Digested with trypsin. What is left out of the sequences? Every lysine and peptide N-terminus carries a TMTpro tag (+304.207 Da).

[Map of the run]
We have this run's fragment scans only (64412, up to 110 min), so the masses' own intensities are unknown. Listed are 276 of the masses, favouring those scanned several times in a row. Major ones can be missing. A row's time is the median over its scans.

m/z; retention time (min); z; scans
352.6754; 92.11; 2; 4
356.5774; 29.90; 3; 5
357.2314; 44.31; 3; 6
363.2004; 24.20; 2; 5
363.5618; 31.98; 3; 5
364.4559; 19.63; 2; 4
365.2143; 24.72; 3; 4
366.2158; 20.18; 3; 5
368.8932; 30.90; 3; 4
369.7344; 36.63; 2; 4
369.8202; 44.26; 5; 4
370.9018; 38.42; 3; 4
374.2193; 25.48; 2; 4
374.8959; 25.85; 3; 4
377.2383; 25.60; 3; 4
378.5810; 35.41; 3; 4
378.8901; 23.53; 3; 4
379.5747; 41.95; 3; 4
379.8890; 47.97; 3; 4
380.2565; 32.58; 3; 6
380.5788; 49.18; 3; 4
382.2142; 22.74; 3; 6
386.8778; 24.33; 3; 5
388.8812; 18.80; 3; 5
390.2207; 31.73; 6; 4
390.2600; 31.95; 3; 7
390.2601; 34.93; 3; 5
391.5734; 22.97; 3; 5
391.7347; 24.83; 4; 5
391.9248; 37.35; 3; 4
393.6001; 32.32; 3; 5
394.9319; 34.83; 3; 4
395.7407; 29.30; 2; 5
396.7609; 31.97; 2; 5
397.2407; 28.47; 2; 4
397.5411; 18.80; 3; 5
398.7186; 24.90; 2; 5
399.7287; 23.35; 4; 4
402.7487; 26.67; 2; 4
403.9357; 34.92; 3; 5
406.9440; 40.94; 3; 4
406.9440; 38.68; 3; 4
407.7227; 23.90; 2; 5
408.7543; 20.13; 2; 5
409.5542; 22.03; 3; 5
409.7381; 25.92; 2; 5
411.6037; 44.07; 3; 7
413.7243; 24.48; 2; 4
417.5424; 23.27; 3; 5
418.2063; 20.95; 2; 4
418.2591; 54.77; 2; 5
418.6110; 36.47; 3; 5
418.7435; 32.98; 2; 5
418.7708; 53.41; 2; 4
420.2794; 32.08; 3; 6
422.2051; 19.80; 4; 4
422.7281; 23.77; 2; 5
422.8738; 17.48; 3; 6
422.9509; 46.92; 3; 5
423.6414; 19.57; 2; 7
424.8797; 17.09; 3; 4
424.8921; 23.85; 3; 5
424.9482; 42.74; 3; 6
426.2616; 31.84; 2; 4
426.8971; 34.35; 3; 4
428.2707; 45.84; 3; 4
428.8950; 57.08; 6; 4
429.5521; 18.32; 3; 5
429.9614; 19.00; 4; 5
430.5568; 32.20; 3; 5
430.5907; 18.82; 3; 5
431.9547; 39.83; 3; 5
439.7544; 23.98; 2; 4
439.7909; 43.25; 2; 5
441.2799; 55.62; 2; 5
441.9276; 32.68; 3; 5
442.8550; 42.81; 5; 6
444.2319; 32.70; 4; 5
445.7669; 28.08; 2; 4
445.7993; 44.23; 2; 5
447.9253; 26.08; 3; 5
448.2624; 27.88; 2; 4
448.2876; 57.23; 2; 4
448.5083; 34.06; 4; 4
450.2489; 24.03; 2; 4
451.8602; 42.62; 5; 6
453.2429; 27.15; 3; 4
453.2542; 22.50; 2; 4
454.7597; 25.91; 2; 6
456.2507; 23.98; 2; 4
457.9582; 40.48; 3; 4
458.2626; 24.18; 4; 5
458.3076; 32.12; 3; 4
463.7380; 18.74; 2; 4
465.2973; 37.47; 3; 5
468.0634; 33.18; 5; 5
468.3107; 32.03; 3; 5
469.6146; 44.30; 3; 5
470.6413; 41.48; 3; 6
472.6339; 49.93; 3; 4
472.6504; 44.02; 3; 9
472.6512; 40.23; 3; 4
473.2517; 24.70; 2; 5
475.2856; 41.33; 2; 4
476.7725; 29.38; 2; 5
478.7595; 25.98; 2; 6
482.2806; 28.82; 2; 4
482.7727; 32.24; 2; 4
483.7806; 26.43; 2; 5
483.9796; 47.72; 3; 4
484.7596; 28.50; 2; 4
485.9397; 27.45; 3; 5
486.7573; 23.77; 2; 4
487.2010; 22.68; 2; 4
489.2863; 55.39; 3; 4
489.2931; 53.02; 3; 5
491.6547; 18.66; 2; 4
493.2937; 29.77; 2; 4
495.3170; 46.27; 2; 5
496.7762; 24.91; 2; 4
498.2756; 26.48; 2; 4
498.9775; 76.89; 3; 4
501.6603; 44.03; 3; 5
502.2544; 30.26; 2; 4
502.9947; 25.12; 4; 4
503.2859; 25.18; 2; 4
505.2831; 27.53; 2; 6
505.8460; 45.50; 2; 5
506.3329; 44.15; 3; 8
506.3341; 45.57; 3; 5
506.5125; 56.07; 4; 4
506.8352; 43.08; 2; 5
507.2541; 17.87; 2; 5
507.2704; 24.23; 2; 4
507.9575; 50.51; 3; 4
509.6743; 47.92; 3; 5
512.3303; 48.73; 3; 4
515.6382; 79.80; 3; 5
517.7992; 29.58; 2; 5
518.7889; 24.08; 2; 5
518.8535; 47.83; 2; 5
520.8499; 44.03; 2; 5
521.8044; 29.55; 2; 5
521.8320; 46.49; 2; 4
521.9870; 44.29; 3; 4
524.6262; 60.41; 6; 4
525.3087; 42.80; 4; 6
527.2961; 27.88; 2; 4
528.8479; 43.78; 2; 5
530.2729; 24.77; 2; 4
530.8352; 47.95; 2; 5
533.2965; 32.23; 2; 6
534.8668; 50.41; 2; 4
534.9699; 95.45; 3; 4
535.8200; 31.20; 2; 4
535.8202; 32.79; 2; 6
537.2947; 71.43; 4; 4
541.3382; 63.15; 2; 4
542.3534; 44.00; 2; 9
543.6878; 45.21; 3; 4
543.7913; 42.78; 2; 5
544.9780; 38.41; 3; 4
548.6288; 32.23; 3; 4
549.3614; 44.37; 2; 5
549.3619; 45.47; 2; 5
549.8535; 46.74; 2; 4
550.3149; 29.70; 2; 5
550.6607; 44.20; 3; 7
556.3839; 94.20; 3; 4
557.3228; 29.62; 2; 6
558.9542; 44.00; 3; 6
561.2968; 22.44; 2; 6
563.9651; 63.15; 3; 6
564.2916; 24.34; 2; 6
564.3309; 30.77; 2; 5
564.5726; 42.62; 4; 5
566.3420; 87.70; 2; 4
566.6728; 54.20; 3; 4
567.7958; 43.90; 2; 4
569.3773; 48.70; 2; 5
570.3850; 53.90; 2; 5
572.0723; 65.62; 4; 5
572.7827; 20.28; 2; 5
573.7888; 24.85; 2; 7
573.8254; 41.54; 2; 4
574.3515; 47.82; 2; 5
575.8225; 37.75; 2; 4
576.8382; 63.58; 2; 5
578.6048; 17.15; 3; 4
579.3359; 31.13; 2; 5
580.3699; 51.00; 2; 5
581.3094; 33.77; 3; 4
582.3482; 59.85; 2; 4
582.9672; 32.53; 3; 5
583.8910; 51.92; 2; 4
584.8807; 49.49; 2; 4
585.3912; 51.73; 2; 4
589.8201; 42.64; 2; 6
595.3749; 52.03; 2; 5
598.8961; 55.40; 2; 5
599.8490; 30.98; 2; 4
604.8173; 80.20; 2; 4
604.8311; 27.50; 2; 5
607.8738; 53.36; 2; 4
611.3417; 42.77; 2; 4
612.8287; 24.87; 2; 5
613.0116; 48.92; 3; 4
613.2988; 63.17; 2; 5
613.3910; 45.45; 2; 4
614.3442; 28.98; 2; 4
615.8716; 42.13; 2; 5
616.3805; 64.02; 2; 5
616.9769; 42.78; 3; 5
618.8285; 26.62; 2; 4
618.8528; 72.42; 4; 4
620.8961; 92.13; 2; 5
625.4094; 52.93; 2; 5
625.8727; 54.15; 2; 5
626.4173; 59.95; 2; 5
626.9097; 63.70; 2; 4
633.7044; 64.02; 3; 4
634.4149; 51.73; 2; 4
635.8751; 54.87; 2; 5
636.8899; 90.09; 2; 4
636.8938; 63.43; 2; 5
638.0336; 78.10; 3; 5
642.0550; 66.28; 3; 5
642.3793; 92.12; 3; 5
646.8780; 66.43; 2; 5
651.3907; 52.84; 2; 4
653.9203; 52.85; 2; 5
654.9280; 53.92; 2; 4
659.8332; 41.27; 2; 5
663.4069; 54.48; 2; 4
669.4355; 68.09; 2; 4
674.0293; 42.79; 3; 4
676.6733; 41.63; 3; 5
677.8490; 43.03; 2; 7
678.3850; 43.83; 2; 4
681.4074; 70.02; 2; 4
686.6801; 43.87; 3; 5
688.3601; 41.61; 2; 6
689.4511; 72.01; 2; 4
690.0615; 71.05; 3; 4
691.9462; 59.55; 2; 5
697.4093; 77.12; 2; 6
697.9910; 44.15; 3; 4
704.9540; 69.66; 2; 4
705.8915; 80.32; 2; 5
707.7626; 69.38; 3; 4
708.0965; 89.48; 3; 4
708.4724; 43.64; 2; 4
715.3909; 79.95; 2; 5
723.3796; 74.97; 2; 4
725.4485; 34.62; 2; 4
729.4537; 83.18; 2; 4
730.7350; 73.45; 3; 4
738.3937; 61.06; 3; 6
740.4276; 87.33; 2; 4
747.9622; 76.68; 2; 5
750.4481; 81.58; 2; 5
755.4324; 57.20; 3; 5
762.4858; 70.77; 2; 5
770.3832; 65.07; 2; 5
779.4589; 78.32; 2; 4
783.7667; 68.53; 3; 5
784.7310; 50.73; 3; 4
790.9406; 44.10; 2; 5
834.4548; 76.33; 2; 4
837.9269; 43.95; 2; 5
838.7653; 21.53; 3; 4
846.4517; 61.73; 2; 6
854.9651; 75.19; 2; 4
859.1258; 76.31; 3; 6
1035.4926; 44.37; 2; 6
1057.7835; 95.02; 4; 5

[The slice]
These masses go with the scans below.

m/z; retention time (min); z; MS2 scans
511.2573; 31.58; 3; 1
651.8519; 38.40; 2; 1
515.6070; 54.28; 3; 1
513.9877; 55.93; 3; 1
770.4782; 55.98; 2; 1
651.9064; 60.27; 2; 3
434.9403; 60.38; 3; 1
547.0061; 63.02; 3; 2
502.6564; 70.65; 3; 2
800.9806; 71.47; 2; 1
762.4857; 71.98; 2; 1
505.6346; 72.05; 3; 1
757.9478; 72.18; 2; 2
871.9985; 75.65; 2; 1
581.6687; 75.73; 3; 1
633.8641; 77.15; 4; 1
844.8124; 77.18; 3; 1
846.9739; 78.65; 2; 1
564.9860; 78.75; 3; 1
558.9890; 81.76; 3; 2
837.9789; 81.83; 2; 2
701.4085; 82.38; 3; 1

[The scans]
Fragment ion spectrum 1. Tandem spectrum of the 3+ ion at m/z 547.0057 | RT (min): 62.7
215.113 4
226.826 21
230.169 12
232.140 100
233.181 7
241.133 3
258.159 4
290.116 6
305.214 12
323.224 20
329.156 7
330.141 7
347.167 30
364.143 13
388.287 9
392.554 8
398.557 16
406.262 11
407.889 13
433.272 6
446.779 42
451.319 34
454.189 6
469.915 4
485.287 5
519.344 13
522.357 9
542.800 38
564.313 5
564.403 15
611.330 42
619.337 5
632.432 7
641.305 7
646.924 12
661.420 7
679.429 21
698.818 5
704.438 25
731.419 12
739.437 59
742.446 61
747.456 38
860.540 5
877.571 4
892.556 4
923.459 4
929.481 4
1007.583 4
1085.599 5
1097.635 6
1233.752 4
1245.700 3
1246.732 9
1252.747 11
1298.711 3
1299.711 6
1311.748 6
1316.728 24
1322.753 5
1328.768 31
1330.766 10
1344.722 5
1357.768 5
Ion assignments: 232.140: y2 +GR, 347.167: y3 +N(+0.98), 892.556: y5 +LK, 446.779: y5^2, 1007.583: y6 +D, 1233.752: y8 +LI, 406.262: b1 +T, 519.344: b2 +L, 632.432: b3 +I, 747.456: b4 +D, 860.540: b5 +L, 646.924: b6^2 +K, 704.438: b7^2 +N(+0.98), 215.113: y2-NH3, 329.156: y3-H2O, 330.141: y3-NH3, 661.420: internal-DLK, 305.214: cleaved tag
Leading candidate: TLIDLKN(+0.98)GR
Match confidence: 0.99

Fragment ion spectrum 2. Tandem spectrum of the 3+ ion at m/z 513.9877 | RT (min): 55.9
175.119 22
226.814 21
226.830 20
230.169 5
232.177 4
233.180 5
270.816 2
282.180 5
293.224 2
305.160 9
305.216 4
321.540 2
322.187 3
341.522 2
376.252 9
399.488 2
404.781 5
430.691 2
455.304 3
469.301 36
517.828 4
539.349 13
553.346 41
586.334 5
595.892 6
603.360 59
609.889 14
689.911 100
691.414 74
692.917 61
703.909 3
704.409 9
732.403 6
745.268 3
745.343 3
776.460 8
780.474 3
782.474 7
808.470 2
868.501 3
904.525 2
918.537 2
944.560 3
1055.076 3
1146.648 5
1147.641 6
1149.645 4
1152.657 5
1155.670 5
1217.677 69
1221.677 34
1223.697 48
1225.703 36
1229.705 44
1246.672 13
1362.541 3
Ion assignments: 175.119: y1 +R, 322.187: y2 +F, 603.360: y5 +PAL, 732.403: y6 +E, 376.252: b1 +A, 404.781: b2^2 +K, 469.301: b3^2 +E, 517.828: b4^2 +P, 553.346: b5^2 +A, 609.889: b6^2 +L, 305.160: y2-NH3, 586.334: y5-NH3, 282.180: internal-PAL, 305.216: cleaved tag
Leading candidate: AKEPALFR
Match confidence: 0.99

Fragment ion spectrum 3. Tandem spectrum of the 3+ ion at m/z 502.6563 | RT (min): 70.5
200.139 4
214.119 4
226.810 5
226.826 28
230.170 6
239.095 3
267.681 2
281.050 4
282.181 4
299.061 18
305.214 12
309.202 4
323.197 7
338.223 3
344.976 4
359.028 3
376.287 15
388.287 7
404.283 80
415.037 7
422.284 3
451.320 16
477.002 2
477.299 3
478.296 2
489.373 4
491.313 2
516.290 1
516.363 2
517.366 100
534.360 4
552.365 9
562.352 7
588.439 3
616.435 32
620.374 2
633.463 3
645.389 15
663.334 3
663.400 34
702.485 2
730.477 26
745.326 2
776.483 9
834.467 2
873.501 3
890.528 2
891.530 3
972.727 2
Ion assignments: 451.320: y1 +K, 534.360: y2 +T(-18.01), 267.681: y2^2, 663.400: y3 +E, 776.483: y4 +L, 890.528: y5 +N, 404.283: b1 +V, 517.366: b2 +I, 616.435: b3 +V, 730.477: b4 +N, 645.389: y3-H2O, 323.197: y3-H2O^2, 873.501: y5-NH3, 376.287: a1, 489.373: a2, 588.439: a3, 702.485: a4, 214.119: internal-VN, 305.214: cleaved tag, 891.530: y5 13C
Leading candidate: VIVNLET(-18.01)K
Match confidence: 0.45
Also possible: VIVNLE(-18.01)TK (0.40)
The peaks do not settle the modification site.

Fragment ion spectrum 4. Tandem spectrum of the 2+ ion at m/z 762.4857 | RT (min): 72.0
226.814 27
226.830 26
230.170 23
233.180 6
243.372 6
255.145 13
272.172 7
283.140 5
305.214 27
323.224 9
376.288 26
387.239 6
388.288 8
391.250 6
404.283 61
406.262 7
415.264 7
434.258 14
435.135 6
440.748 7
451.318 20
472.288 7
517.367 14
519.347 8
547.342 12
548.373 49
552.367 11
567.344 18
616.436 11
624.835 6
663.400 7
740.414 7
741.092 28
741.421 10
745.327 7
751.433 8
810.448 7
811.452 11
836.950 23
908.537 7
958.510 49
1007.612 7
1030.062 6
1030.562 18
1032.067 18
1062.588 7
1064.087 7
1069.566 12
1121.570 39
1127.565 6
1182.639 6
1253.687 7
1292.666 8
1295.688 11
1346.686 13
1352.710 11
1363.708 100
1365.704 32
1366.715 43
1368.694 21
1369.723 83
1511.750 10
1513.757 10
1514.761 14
Ion assignments: 451.318: y1 +K, 552.367: y2 +T, 908.537: y5 +NLE, 1007.612: y6 +V, 404.283: b1 +V, 517.367: b2 +I, 616.436: b3 +V, 663.400: y3-H2O, 376.288: a1, 305.214: cleaved tag
Leading candidate: VIVNLETK
Match confidence: 0.90
Probable second peptide in the scan: VYPSFGNLAPR/2 at m/z 762.93, with 272.172: y2, 567.344: b2, 751.433: b4, 958.510: y9, 1069.566: b7, 1121.570: y10, 1253.687: b9

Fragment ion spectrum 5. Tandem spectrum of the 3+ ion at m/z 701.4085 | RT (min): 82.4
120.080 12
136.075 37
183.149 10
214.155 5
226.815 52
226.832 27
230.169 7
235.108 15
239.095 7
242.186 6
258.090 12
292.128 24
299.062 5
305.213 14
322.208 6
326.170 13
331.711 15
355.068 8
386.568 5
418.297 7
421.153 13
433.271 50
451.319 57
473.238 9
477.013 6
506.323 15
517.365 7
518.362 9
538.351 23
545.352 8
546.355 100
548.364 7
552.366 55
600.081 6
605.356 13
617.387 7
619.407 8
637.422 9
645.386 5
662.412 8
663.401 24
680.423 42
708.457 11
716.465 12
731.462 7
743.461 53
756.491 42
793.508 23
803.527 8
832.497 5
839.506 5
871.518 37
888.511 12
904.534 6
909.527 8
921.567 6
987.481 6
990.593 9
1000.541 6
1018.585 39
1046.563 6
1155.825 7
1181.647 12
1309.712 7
Ion assignments: 451.319: y1 +K, 552.366: y2 +T, 680.423: y3 +Q, 793.508: y4 +I, 921.567: y5 +Q, 433.271: b1 +Q, 546.355: b2 +L, 756.491: b4 +PL, 871.518: b5 +N(+0.98), 1018.585: b6 +F, 1181.647: b7 +Y, 1309.712: b8 +Q, 662.412: y3-H2O, 663.401: y3-NH3, 331.711: y3-H2O^2, 904.534: y5-NH3, 518.362: a2, 990.593: a6, 292.128: internal-YQ, 326.170: internal-PLN(+0.98), 473.238: internal-PLN(+0.98)F, 120.080: imm F, 136.075: imm Y, 305.213: cleaved tag
Leading candidate: QLPLN(+0.98)FYQIQTK
Match confidence: 0.99

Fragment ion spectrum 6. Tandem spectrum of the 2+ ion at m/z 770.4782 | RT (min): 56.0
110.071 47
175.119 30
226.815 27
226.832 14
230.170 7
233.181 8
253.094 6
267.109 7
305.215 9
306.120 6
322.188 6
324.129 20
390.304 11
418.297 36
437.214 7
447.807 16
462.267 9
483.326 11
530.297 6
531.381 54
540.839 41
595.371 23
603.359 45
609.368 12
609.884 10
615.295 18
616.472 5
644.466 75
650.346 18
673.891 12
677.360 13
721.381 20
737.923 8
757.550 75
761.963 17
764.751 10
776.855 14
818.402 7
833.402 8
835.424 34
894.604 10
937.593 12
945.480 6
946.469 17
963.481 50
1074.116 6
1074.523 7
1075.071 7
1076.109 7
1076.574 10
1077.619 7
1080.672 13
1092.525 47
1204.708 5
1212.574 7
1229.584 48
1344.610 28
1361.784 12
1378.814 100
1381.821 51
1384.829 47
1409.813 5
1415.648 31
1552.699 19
Same neutral mass as scan 2, at another charge and at about the same time. The peaks in common include that scan's b6^2, y1, y2 and y5.
Ion assignments: 175.119: y1 +R, 322.188: y2 +F, 603.359: y5 +PAL, 937.593: b3 +AKE, 609.884: b6^2 +PAL, 761.963: p-NH3^2, 305.215: cleaved tag
Leading candidate: AKEPALFR
Match confidence: 0.90
Probable second peptide in the scan: ILILHADHEQNASTSTVR/3 at m/z 770.42, with 462.267: y4, 531.381: b2, 644.466: b3, 650.346: y6, 721.381: y7, 757.550: b4, 835.424: y8, 894.604: b5, 963.481: y9, 1080.672: b7, 1092.525: y10, 1229.584: y11, 1344.610: y12, 1415.648: y13, 1552.699: y14

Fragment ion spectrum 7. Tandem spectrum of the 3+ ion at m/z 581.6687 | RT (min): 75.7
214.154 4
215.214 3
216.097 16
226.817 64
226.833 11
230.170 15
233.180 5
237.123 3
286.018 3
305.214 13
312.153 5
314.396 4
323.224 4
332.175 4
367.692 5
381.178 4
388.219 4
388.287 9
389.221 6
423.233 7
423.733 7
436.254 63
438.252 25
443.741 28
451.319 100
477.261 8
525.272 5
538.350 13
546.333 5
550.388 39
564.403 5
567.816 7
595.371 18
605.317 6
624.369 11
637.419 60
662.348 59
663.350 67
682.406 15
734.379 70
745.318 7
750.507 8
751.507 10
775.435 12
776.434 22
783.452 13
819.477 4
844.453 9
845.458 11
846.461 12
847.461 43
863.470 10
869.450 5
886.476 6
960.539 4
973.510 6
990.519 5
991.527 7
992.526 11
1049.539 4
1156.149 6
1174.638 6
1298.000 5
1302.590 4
Ion assignments: 451.319: y1 +K, 538.350: y2 +S, 595.371: y3 +G, 682.406: y4 +S, 783.452: y5 +T, 477.261: b2 +GD, 734.379: b4 +WA, 847.461: b5 +L, 960.539: b6 +L, 305.214: cleaved tag
Leading candidate: GDWALLTSGSK
Match confidence: 0.99
Probable second peptide in the scan: MPELSQISVK/3 at m/z 580.68, with 550.388: y2, 637.419: y3, 662.348: b3, 750.507: y4, 775.435: b4, 990.519: b6

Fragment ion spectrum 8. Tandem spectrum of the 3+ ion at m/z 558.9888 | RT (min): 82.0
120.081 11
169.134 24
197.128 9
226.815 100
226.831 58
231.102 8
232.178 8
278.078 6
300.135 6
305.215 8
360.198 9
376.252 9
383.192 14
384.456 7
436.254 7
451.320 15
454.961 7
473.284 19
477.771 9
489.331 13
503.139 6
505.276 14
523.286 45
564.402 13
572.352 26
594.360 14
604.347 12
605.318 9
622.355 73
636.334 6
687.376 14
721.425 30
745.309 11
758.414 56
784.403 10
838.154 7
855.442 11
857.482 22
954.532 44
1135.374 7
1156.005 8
Ion assignments: 360.198: y3 +QGR, 473.284: y4 +L, 572.352: y5 +V, 687.376: y6 +D, 758.414: y7 +A, 857.482: y8 +V, 954.532: y9 +P, 477.771: y9^2, 436.254: b1 +M, 523.286: b2 +S, 622.355: b3 +V, 721.425: b4 +V, 505.276: b2-H2O, 604.347: b3-H2O, 594.360: a3, 169.134: internal-VP-CO, 197.128: internal-VP, 383.192: internal-PVAD, 305.215: cleaved tag
Leading candidate: MSVVPVADVLQGR
Match confidence: 0.99

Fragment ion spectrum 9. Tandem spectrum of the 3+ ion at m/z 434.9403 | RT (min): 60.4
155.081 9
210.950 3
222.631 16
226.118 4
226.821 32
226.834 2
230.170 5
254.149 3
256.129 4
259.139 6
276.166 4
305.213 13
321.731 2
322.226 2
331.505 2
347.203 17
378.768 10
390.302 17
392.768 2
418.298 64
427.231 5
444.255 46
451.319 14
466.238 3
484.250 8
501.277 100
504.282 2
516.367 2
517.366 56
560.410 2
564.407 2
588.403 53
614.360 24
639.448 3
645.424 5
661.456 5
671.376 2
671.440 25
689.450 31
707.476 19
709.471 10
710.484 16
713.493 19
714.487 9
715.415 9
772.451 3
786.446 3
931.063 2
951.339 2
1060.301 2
Ion assignments: 276.166: y2 +TR, 347.203: y3 +A, 444.255: y4 +P, 222.631: y4^2, 501.277: y5 +G, 614.360: y6 +I, 715.415: y7 +T, 786.446: y8 +A, 418.298: b1 +I, 517.366: b2 +V, 588.403: b3 +A, 689.450: b4 +T, 259.139: y2-NH3, 427.231: y4-NH3, 484.250: y5-NH3, 671.440: b4-H2O, 390.302: a1, 560.410: a3, 661.456: a4, 155.081: internal-GP, 226.118: internal-GPA, 305.213: cleaved tag
Leading candidate: IVATIGPATR
Match confidence: 0.99

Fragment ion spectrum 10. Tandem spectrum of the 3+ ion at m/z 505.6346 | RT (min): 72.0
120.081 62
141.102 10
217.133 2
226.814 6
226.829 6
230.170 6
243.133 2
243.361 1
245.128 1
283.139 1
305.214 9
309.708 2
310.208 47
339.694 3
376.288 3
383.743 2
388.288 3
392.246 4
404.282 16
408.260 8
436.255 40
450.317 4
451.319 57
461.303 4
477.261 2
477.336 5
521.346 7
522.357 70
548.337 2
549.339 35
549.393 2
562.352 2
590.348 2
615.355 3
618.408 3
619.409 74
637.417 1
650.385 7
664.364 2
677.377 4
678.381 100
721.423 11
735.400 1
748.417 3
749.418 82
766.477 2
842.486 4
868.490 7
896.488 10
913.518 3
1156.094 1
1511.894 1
Ion assignments: 451.319: y1 +K, 522.357: y2 +A, 619.409: y3 +P, 310.208: y3^2, 766.477: y4 +F, 383.743: y4^2, 436.255: b1 +M, 549.339: b2 +I, 678.381: b3 +E, 749.418: b4 +A, 896.488: b5 +F, 408.260: a1, 521.346: a2, 650.385: a3, 721.423: a4, 868.490: a5, 217.133: internal-FP-CO, 243.133: internal-IE, 245.128: internal-FP, 120.081: imm F, 305.214: cleaved tag
Leading candidate: MIEAFPAK
Match confidence: 0.99

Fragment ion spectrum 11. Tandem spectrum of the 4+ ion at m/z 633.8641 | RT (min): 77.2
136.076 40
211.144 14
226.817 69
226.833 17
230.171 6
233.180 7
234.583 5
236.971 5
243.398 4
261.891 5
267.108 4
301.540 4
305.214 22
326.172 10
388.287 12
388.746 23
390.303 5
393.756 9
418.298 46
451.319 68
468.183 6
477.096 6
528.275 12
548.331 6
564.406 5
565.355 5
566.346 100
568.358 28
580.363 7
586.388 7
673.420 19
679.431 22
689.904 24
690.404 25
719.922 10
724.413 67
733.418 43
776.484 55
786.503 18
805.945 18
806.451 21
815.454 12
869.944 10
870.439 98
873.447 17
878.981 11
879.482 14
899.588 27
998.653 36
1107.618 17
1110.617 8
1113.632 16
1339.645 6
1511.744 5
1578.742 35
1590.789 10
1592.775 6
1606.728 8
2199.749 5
Ion assignments: 451.319: y1 +K, 566.346: y2 +D, 679.431: y3 +L, 776.484: y4 +P, 388.746: y4^2, 418.298: b1 +L, 586.388: b3 +PA, 673.420: b4 +S, 786.503: b5 +I, 899.588: b6 +L, 998.653: b7 +V, 568.358: b8^2 +H, 689.904: b10^2 +EN, 733.418: b11^2 +S, 878.981: b13^2 +YQ, 548.331: y2-H2O, 724.413: b11-H2O^2, 805.945: b12-H2O^2, 390.303: a1, 211.144: internal-PL, 267.108: internal-HE, 326.172: internal-PLD, 468.183: internal-HENS, 136.076: imm Y, 305.214: cleaved tag, 690.404: b10^2 13C, 806.451: b12-H2O^2 13C, 879.482: b13^2 13C
Leading candidate: LPASILVHENSYQPLDK
Match confidence: 0.99

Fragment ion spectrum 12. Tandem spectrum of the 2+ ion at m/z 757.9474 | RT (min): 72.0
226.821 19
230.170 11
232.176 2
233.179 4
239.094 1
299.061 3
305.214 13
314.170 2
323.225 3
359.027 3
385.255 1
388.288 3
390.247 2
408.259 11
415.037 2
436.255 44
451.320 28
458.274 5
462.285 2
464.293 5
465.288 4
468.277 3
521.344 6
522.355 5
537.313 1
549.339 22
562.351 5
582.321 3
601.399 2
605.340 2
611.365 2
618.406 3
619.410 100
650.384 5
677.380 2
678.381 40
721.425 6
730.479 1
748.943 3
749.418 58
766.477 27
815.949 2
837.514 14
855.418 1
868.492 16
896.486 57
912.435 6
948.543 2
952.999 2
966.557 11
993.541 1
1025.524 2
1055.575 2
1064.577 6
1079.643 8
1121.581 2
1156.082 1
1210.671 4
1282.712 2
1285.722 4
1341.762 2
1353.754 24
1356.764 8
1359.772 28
The same neutral mass as scan 10, in a different charge state and at about the same time. Shared peaks include scan 10's b2, b3, b4, b5, y1, y2, y3 and y4.
Ion assignments: 451.320: y1 +K, 522.355: y2 +A, 619.410: y3 +P, 766.477: y4 +F, 837.514: y5 +A, 966.557: y6 +E, 1079.643: y7 +I, 436.255: b1 +M, 549.339: b2 +I, 678.381: b3 +E, 749.418: b4 +A, 896.486: b5 +F, 993.541: b6 +P, 1064.577: b7 +A, 601.399: y3-H2O, 948.543: y6-H2O, 408.259: a1, 521.344: a2, 650.384: a3, 721.425: a4, 868.492: a5, 748.943: p-H2O^2, 314.170: internal-IEA, 305.214: cleaved tag
Leading candidate: MIEAFPAK
Match confidence: 0.99

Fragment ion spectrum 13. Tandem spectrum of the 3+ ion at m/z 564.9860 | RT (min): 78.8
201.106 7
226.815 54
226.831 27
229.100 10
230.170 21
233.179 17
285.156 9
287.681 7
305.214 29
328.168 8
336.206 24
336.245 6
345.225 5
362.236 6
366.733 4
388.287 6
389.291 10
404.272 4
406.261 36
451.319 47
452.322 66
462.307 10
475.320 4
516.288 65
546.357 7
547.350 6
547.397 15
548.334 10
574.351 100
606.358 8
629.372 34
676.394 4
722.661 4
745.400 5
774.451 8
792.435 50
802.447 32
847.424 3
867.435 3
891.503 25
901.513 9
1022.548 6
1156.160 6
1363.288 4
Ion assignments: 345.225: y3 +LGR, 516.288: y5 +GN, 629.372: y6 +I, 792.435: y7 +Y, 891.503: y8 +V, 1022.548: y9 +M, 406.261: b1 +T, 574.351: b3 +PA, 802.447: b5 +PM, 901.513: b6 +V, 475.320: a2, 546.357: a3, 774.451: a5, 201.106: internal-PM-CO, 229.100: internal-PM, 285.156: internal-IGN, 328.168: internal-PMV, 305.214: cleaved tag
Leading candidate: TPAPMVYIGNLGR
Match confidence: 0.99

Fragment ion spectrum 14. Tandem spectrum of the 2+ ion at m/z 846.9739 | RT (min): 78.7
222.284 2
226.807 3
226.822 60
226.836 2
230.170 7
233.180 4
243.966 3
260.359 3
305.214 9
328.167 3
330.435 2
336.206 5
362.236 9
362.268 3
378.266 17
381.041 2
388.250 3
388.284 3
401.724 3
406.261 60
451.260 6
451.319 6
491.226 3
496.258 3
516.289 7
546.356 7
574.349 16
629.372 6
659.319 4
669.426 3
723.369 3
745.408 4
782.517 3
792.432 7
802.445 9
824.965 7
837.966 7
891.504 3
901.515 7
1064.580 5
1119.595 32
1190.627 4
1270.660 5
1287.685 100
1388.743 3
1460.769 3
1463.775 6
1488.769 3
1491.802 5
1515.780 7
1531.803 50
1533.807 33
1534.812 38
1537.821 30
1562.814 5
Same neutral mass as scan 13, at another charge and at about the same time. The peaks in common include that scan's b1, b3, b5, b6, y5, y6, y7 and y8.
Ion assignments: 516.289: y5, 629.372: y6 +I, 792.432: y7 +Y, 891.504: y8 +V, 1119.595: y10 +PM, 1190.627: y11 +A, 1287.685: y12 +P, 406.261: b1 +T, 574.349: b3 +PA, 802.445: b5 +PM, 901.515: b6 +V, 1064.580: b7 +Y, 1270.660: y12-NH3, 378.266: a1, 546.356: a3, 837.966: p-H2O^2, 328.167: internal-PMV, 496.258: internal-PAPMV, 659.319: internal-PAPMVY, 305.214: cleaved tag
Leading candidate: TPAPMVYIGNLGR
Match confidence: 0.99

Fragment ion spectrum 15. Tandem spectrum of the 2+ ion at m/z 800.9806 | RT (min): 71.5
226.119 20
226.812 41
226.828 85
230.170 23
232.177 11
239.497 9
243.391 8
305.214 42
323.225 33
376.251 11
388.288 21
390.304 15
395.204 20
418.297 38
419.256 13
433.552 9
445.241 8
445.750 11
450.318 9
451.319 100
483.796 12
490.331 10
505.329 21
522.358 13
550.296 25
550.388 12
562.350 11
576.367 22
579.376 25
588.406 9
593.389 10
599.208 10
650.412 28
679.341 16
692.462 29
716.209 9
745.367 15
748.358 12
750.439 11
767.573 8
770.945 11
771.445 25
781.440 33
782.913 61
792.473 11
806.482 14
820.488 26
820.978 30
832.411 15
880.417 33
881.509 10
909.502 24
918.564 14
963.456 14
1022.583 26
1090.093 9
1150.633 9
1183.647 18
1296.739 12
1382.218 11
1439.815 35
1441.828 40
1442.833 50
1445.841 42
Ion assignments: 451.319: y1 +K, 579.376: y2 +Q, 692.462: y3 +L, 418.297: b1 +L, 505.329: b2 +S, 781.440: b4 +FE, 909.502: b5 +Q, 1022.583: b6 +L, 1150.633: b7 +Q, 562.350: y2-NH3, 390.304: a1, 881.509: a5, 792.473: p-NH3^2, 305.214: cleaved tag
Leading candidate: LSFEQLQK
Match confidence: 0.99

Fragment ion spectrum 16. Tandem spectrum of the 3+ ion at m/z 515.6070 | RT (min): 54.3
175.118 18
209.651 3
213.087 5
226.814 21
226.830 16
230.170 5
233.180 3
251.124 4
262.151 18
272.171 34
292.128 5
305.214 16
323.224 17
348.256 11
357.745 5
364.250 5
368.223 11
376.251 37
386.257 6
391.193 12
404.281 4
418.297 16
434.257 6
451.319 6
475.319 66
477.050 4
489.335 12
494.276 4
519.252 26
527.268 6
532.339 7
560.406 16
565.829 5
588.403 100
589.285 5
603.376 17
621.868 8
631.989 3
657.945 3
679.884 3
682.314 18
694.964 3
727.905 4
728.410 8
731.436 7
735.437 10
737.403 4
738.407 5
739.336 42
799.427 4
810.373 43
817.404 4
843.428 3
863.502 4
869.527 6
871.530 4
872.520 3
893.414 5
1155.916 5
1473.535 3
Ion assignments: 175.118: y1 +R, 262.151: y2 +S, 391.193: y3 +E, 519.252: y4 +Q, 682.314: y5 +Y, 739.336: y6 +G, 810.373: y7 +A, 418.297: b1 +L, 475.319: b2 +G, 588.403: b3 +L, 735.437: b4 +M(+15.99), 863.502: b6 +AG, 251.124: y4-H2O^2, 893.414: y8-CH4SO, 560.406: a3, 494.276: p-CH4SO^3, 292.128: internal-YQ, 305.214: cleaved tag
Leading candidate: LGLM(+15.99)AGYQESR
Match confidence: 0.99

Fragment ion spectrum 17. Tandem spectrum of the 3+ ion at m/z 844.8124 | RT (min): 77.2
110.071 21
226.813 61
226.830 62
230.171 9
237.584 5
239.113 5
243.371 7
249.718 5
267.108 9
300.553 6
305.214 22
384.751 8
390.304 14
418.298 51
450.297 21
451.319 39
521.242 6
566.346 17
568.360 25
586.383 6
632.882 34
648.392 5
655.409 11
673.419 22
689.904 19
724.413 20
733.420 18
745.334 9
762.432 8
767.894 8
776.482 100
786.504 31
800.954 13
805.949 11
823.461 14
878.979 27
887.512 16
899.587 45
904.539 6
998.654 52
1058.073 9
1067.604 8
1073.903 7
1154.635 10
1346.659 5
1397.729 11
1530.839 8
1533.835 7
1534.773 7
Same neutral mass as scan 11, in a different charge state and at about the same time. Shared peaks include that scan's b7, b8^2, b10^2, b11^2, b13^2, y1, y2 and y4.
Ion assignments: 451.319: y1 +K, 566.346: y2 +D, 776.482: y4 +PL, 904.539: y5 +Q, 1067.604: y6 +Y, 1154.635: y7 +S, 1397.729: y9 +EN, 1534.773: y10 +H, 767.894: y10^2, 1058.073: y16^2, 418.298: b1 +L, 586.383: b3 +PA, 673.419: b4 +S, 786.504: b5 +I, 899.587: b6 +L, 998.654: b7 +V, 568.360: b8^2 +H, 632.882: b9^2 +E, 689.904: b10^2 +N, 733.420: b11^2 +S, 878.979: b13^2 +YQ, 887.512: y5-NH3, 655.409: b4-H2O, 724.413: b11-H2O^2, 805.949: b12-H2O^2, 390.304: a1, 239.113: internal-HE-CO, 267.108: internal-HE, 110.071: imm H, 305.214: cleaved tag
Leading candidate: LPASILVHENSYQPLDK
Match confidence: 0.99

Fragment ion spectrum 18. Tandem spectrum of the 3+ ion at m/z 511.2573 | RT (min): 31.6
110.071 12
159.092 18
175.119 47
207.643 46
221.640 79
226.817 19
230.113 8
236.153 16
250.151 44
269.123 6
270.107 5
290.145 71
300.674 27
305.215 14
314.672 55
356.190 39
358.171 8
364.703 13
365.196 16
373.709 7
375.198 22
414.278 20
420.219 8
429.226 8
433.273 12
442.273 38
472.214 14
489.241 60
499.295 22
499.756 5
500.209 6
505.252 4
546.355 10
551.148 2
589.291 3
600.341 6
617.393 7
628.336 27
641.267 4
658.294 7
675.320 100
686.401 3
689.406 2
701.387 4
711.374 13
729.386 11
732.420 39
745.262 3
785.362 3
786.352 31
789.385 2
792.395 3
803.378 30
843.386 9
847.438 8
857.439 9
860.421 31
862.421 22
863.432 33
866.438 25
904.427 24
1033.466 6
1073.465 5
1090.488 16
Ion assignments: 175.119: y1 +R, 375.198: y3 +AE, 489.241: y4 +N, 675.320: y5 +W, 803.378: y6 +Q, 904.427: y7 +T, 1033.466: y8 +E, 1090.488: y9 +G, 442.273: b1 +H, 221.640: b1^2, 499.295: b2 +G, 250.151: b2^2, 628.336: b3 +E, 314.672: b3^2, 729.386: b4 +T, 365.196: b4^2, 857.439: b5 +Q, 429.226: b5^2, 358.171: y3-NH3, 472.214: y4-NH3, 658.294: y5-NH3, 785.362: y6-H2O, 786.352: y6-NH3, 1073.465: y9-NH3, 711.374: b4-H2O, 356.190: b4-H2O^2, 420.219: b5-H2O^2, 414.278: a1, 600.341: a3, 701.387: a4, 505.252: p-H2O^3, 230.113: internal-TQ, 110.071: imm H, 159.092: imm W, 305.215: cleaved tag
Leading candidate: HGETQWNAER
Match confidence: 0.99

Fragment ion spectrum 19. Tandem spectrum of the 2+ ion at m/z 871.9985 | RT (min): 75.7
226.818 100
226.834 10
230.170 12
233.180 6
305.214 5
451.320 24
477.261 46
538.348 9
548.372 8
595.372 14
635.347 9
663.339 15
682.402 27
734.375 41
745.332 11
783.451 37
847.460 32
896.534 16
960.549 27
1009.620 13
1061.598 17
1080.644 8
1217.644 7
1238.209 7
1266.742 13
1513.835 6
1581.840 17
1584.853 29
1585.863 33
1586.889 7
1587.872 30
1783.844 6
Same neutral mass as scan 7, in a different charge state and at about the same time. Shared peaks include scan 7's b4, b5, b6, y1, y2, y3, y4 and y5.
Ion assignments: 451.320: y1 +K, 538.348: y2 +S, 595.372: y3 +G, 682.402: y4 +S, 783.451: y5 +T, 896.534: y6 +L, 1009.620: y7 +L, 1080.644: y8 +A, 1266.742: y9 +W, 477.261: b2 +GD, 663.339: b3 +W, 734.375: b4 +A, 847.460: b5 +L, 960.549: b6 +L, 1061.598: b7 +T, 635.347: a3, 305.214: cleaved tag
Leading candidate: GDWALLTSGSK
Match confidence: 0.99

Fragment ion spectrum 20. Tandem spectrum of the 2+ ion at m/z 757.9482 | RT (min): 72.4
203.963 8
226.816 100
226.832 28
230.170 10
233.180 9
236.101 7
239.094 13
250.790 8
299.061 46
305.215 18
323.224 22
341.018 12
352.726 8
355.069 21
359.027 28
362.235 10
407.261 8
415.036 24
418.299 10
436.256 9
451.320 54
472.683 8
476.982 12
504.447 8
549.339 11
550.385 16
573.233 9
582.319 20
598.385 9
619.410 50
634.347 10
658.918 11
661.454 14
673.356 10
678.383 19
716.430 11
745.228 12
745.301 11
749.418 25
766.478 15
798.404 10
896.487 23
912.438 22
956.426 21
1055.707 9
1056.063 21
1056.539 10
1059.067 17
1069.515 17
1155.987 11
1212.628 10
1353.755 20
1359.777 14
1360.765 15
The same neutral mass as scan 10, at another charge and at about the same time. The peaks in common include scan 10's b1, b2, b3, b4, b5, y1, y3 and y4.
Ion assignments: 451.320: y1 +K, 619.410: y3 +PA, 766.478: y4 +F, 436.256: b1 +M, 549.339: b2 +I, 678.383: b3 +E, 749.418: b4 +A, 896.487: b5 +F, 305.215: cleaved tag
Leading candidate: MIEAFPAK
Match confidence: 0.99

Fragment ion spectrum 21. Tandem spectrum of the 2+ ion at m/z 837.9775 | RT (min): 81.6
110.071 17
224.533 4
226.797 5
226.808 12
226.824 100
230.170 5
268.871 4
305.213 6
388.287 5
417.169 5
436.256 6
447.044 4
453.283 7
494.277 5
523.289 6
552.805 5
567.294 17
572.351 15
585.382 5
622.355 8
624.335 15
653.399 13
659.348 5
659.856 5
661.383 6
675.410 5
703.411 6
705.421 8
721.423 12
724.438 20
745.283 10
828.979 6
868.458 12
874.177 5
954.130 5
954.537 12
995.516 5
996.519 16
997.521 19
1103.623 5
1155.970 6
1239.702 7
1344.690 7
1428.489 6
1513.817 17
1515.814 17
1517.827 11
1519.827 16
The same neutral mass as scan 8, at another charge and at about the same time. Recurring here: scan 8's b1, b2, b3, b4, y5 and y9.
Ion assignments: 572.351: y5, 954.537: y9, 1239.702: y12 +SVV, 436.256: b1 +M, 523.289: b2 +S, 622.355: b3 +V, 721.423: b4 +V, 1103.623: b8, 703.411: b4-H2O, 828.979: p-H2O^2, 305.213: cleaved tag
Leading candidate: MSVVPVADVLQGR
Match confidence: 0.90

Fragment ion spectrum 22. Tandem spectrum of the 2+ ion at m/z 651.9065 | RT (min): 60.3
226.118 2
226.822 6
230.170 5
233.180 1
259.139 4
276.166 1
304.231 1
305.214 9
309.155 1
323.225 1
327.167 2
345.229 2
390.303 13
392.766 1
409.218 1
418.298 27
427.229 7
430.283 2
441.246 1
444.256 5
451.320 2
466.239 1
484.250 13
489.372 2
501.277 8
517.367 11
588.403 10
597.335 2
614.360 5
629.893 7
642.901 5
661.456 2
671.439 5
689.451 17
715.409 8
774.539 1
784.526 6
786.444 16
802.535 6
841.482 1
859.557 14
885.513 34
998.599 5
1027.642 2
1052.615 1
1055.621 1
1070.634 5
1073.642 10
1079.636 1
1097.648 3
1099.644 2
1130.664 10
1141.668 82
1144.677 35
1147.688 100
Same neutral mass as scan 9, at another charge and at about the same time. The peaks in common include scan 9's b3, b4, y2, y4, y5, y6, y7 and y8.
Ion assignments: 276.166: y2 +TR, 444.256: y4 +PA, 501.277: y5 +G, 614.360: y6 +I, 715.409: y7 +T, 786.444: y8 +A, 885.513: y9 +V, 418.298: b1 +I, 517.367: b2 +V, 588.403: b3 +A, 689.451: b4 +T, 802.535: b5 +I, 859.557: b6 +G, 1027.642: b8 +PA, 259.139: y2-NH3, 427.229: y4-NH3, 484.250: y5-NH3, 597.335: y6-NH3, 671.439: b4-H2O, 784.526: b5-H2O, 390.303: a1, 489.372: a2, 661.456: a4, 774.539: a5, 642.901: p-H2O^2, 226.118: internal-GPA, 327.167: internal-GPAT, 305.214: cleaved tag
Leading candidate: IVATIGPATR
Match confidence: 0.99

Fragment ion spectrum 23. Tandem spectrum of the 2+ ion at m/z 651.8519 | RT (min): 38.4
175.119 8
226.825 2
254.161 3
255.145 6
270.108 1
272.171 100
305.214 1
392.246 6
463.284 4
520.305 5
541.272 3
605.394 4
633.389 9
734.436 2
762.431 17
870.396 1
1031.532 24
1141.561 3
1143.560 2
Ion assignments: 175.119: y1 +R, 272.171: y2 +P, 541.272: y5 +PGD, 392.246: b1 +S, 463.284: b2 +A, 520.305: b3 +G, 633.389: b4 +I, 762.431: b5 +E, 1031.532: b8 +PGD, 254.161: y2-H2O, 255.145: y2-NH3, 605.394: a4, 734.436: a5, 270.108: internal-PGD, 305.214: cleaved tag
Leading candidate: SAGIEPGDPR
Match confidence: 0.99

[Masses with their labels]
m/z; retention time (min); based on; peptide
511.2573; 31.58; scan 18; HGETQWNAER
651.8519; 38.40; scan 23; SAGIEPGDPR
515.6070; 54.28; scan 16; LGLM(+15.99)AGYQESR
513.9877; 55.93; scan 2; AKEPALFR
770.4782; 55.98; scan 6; AKEPALFR
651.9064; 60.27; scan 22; IVATIGPATR
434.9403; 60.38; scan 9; IVATIGPATR
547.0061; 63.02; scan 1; TLIDLKN(+0.98)GR
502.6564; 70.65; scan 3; VIVNLET(-18.01)K (site uncertain)
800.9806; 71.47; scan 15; LSFEQLQK
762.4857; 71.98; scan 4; VIVNLETK
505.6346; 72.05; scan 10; MIEAFPAK
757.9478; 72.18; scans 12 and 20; MIEAFPAK
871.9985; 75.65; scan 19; GDWALLTSGSK
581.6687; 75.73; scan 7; GDWALLTSGSK
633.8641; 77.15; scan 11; LPASILVHENSYQPLDK
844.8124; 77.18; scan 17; LPASILVHENSYQPLDK
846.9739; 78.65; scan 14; TPAPMVYIGNLGR
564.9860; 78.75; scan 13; TPAPMVYIGNLGR
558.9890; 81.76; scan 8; MSVVPVADVLQGR
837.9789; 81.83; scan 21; MSVVPVADVLQGR
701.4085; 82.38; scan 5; QLPLN(+0.98)FYQIQTK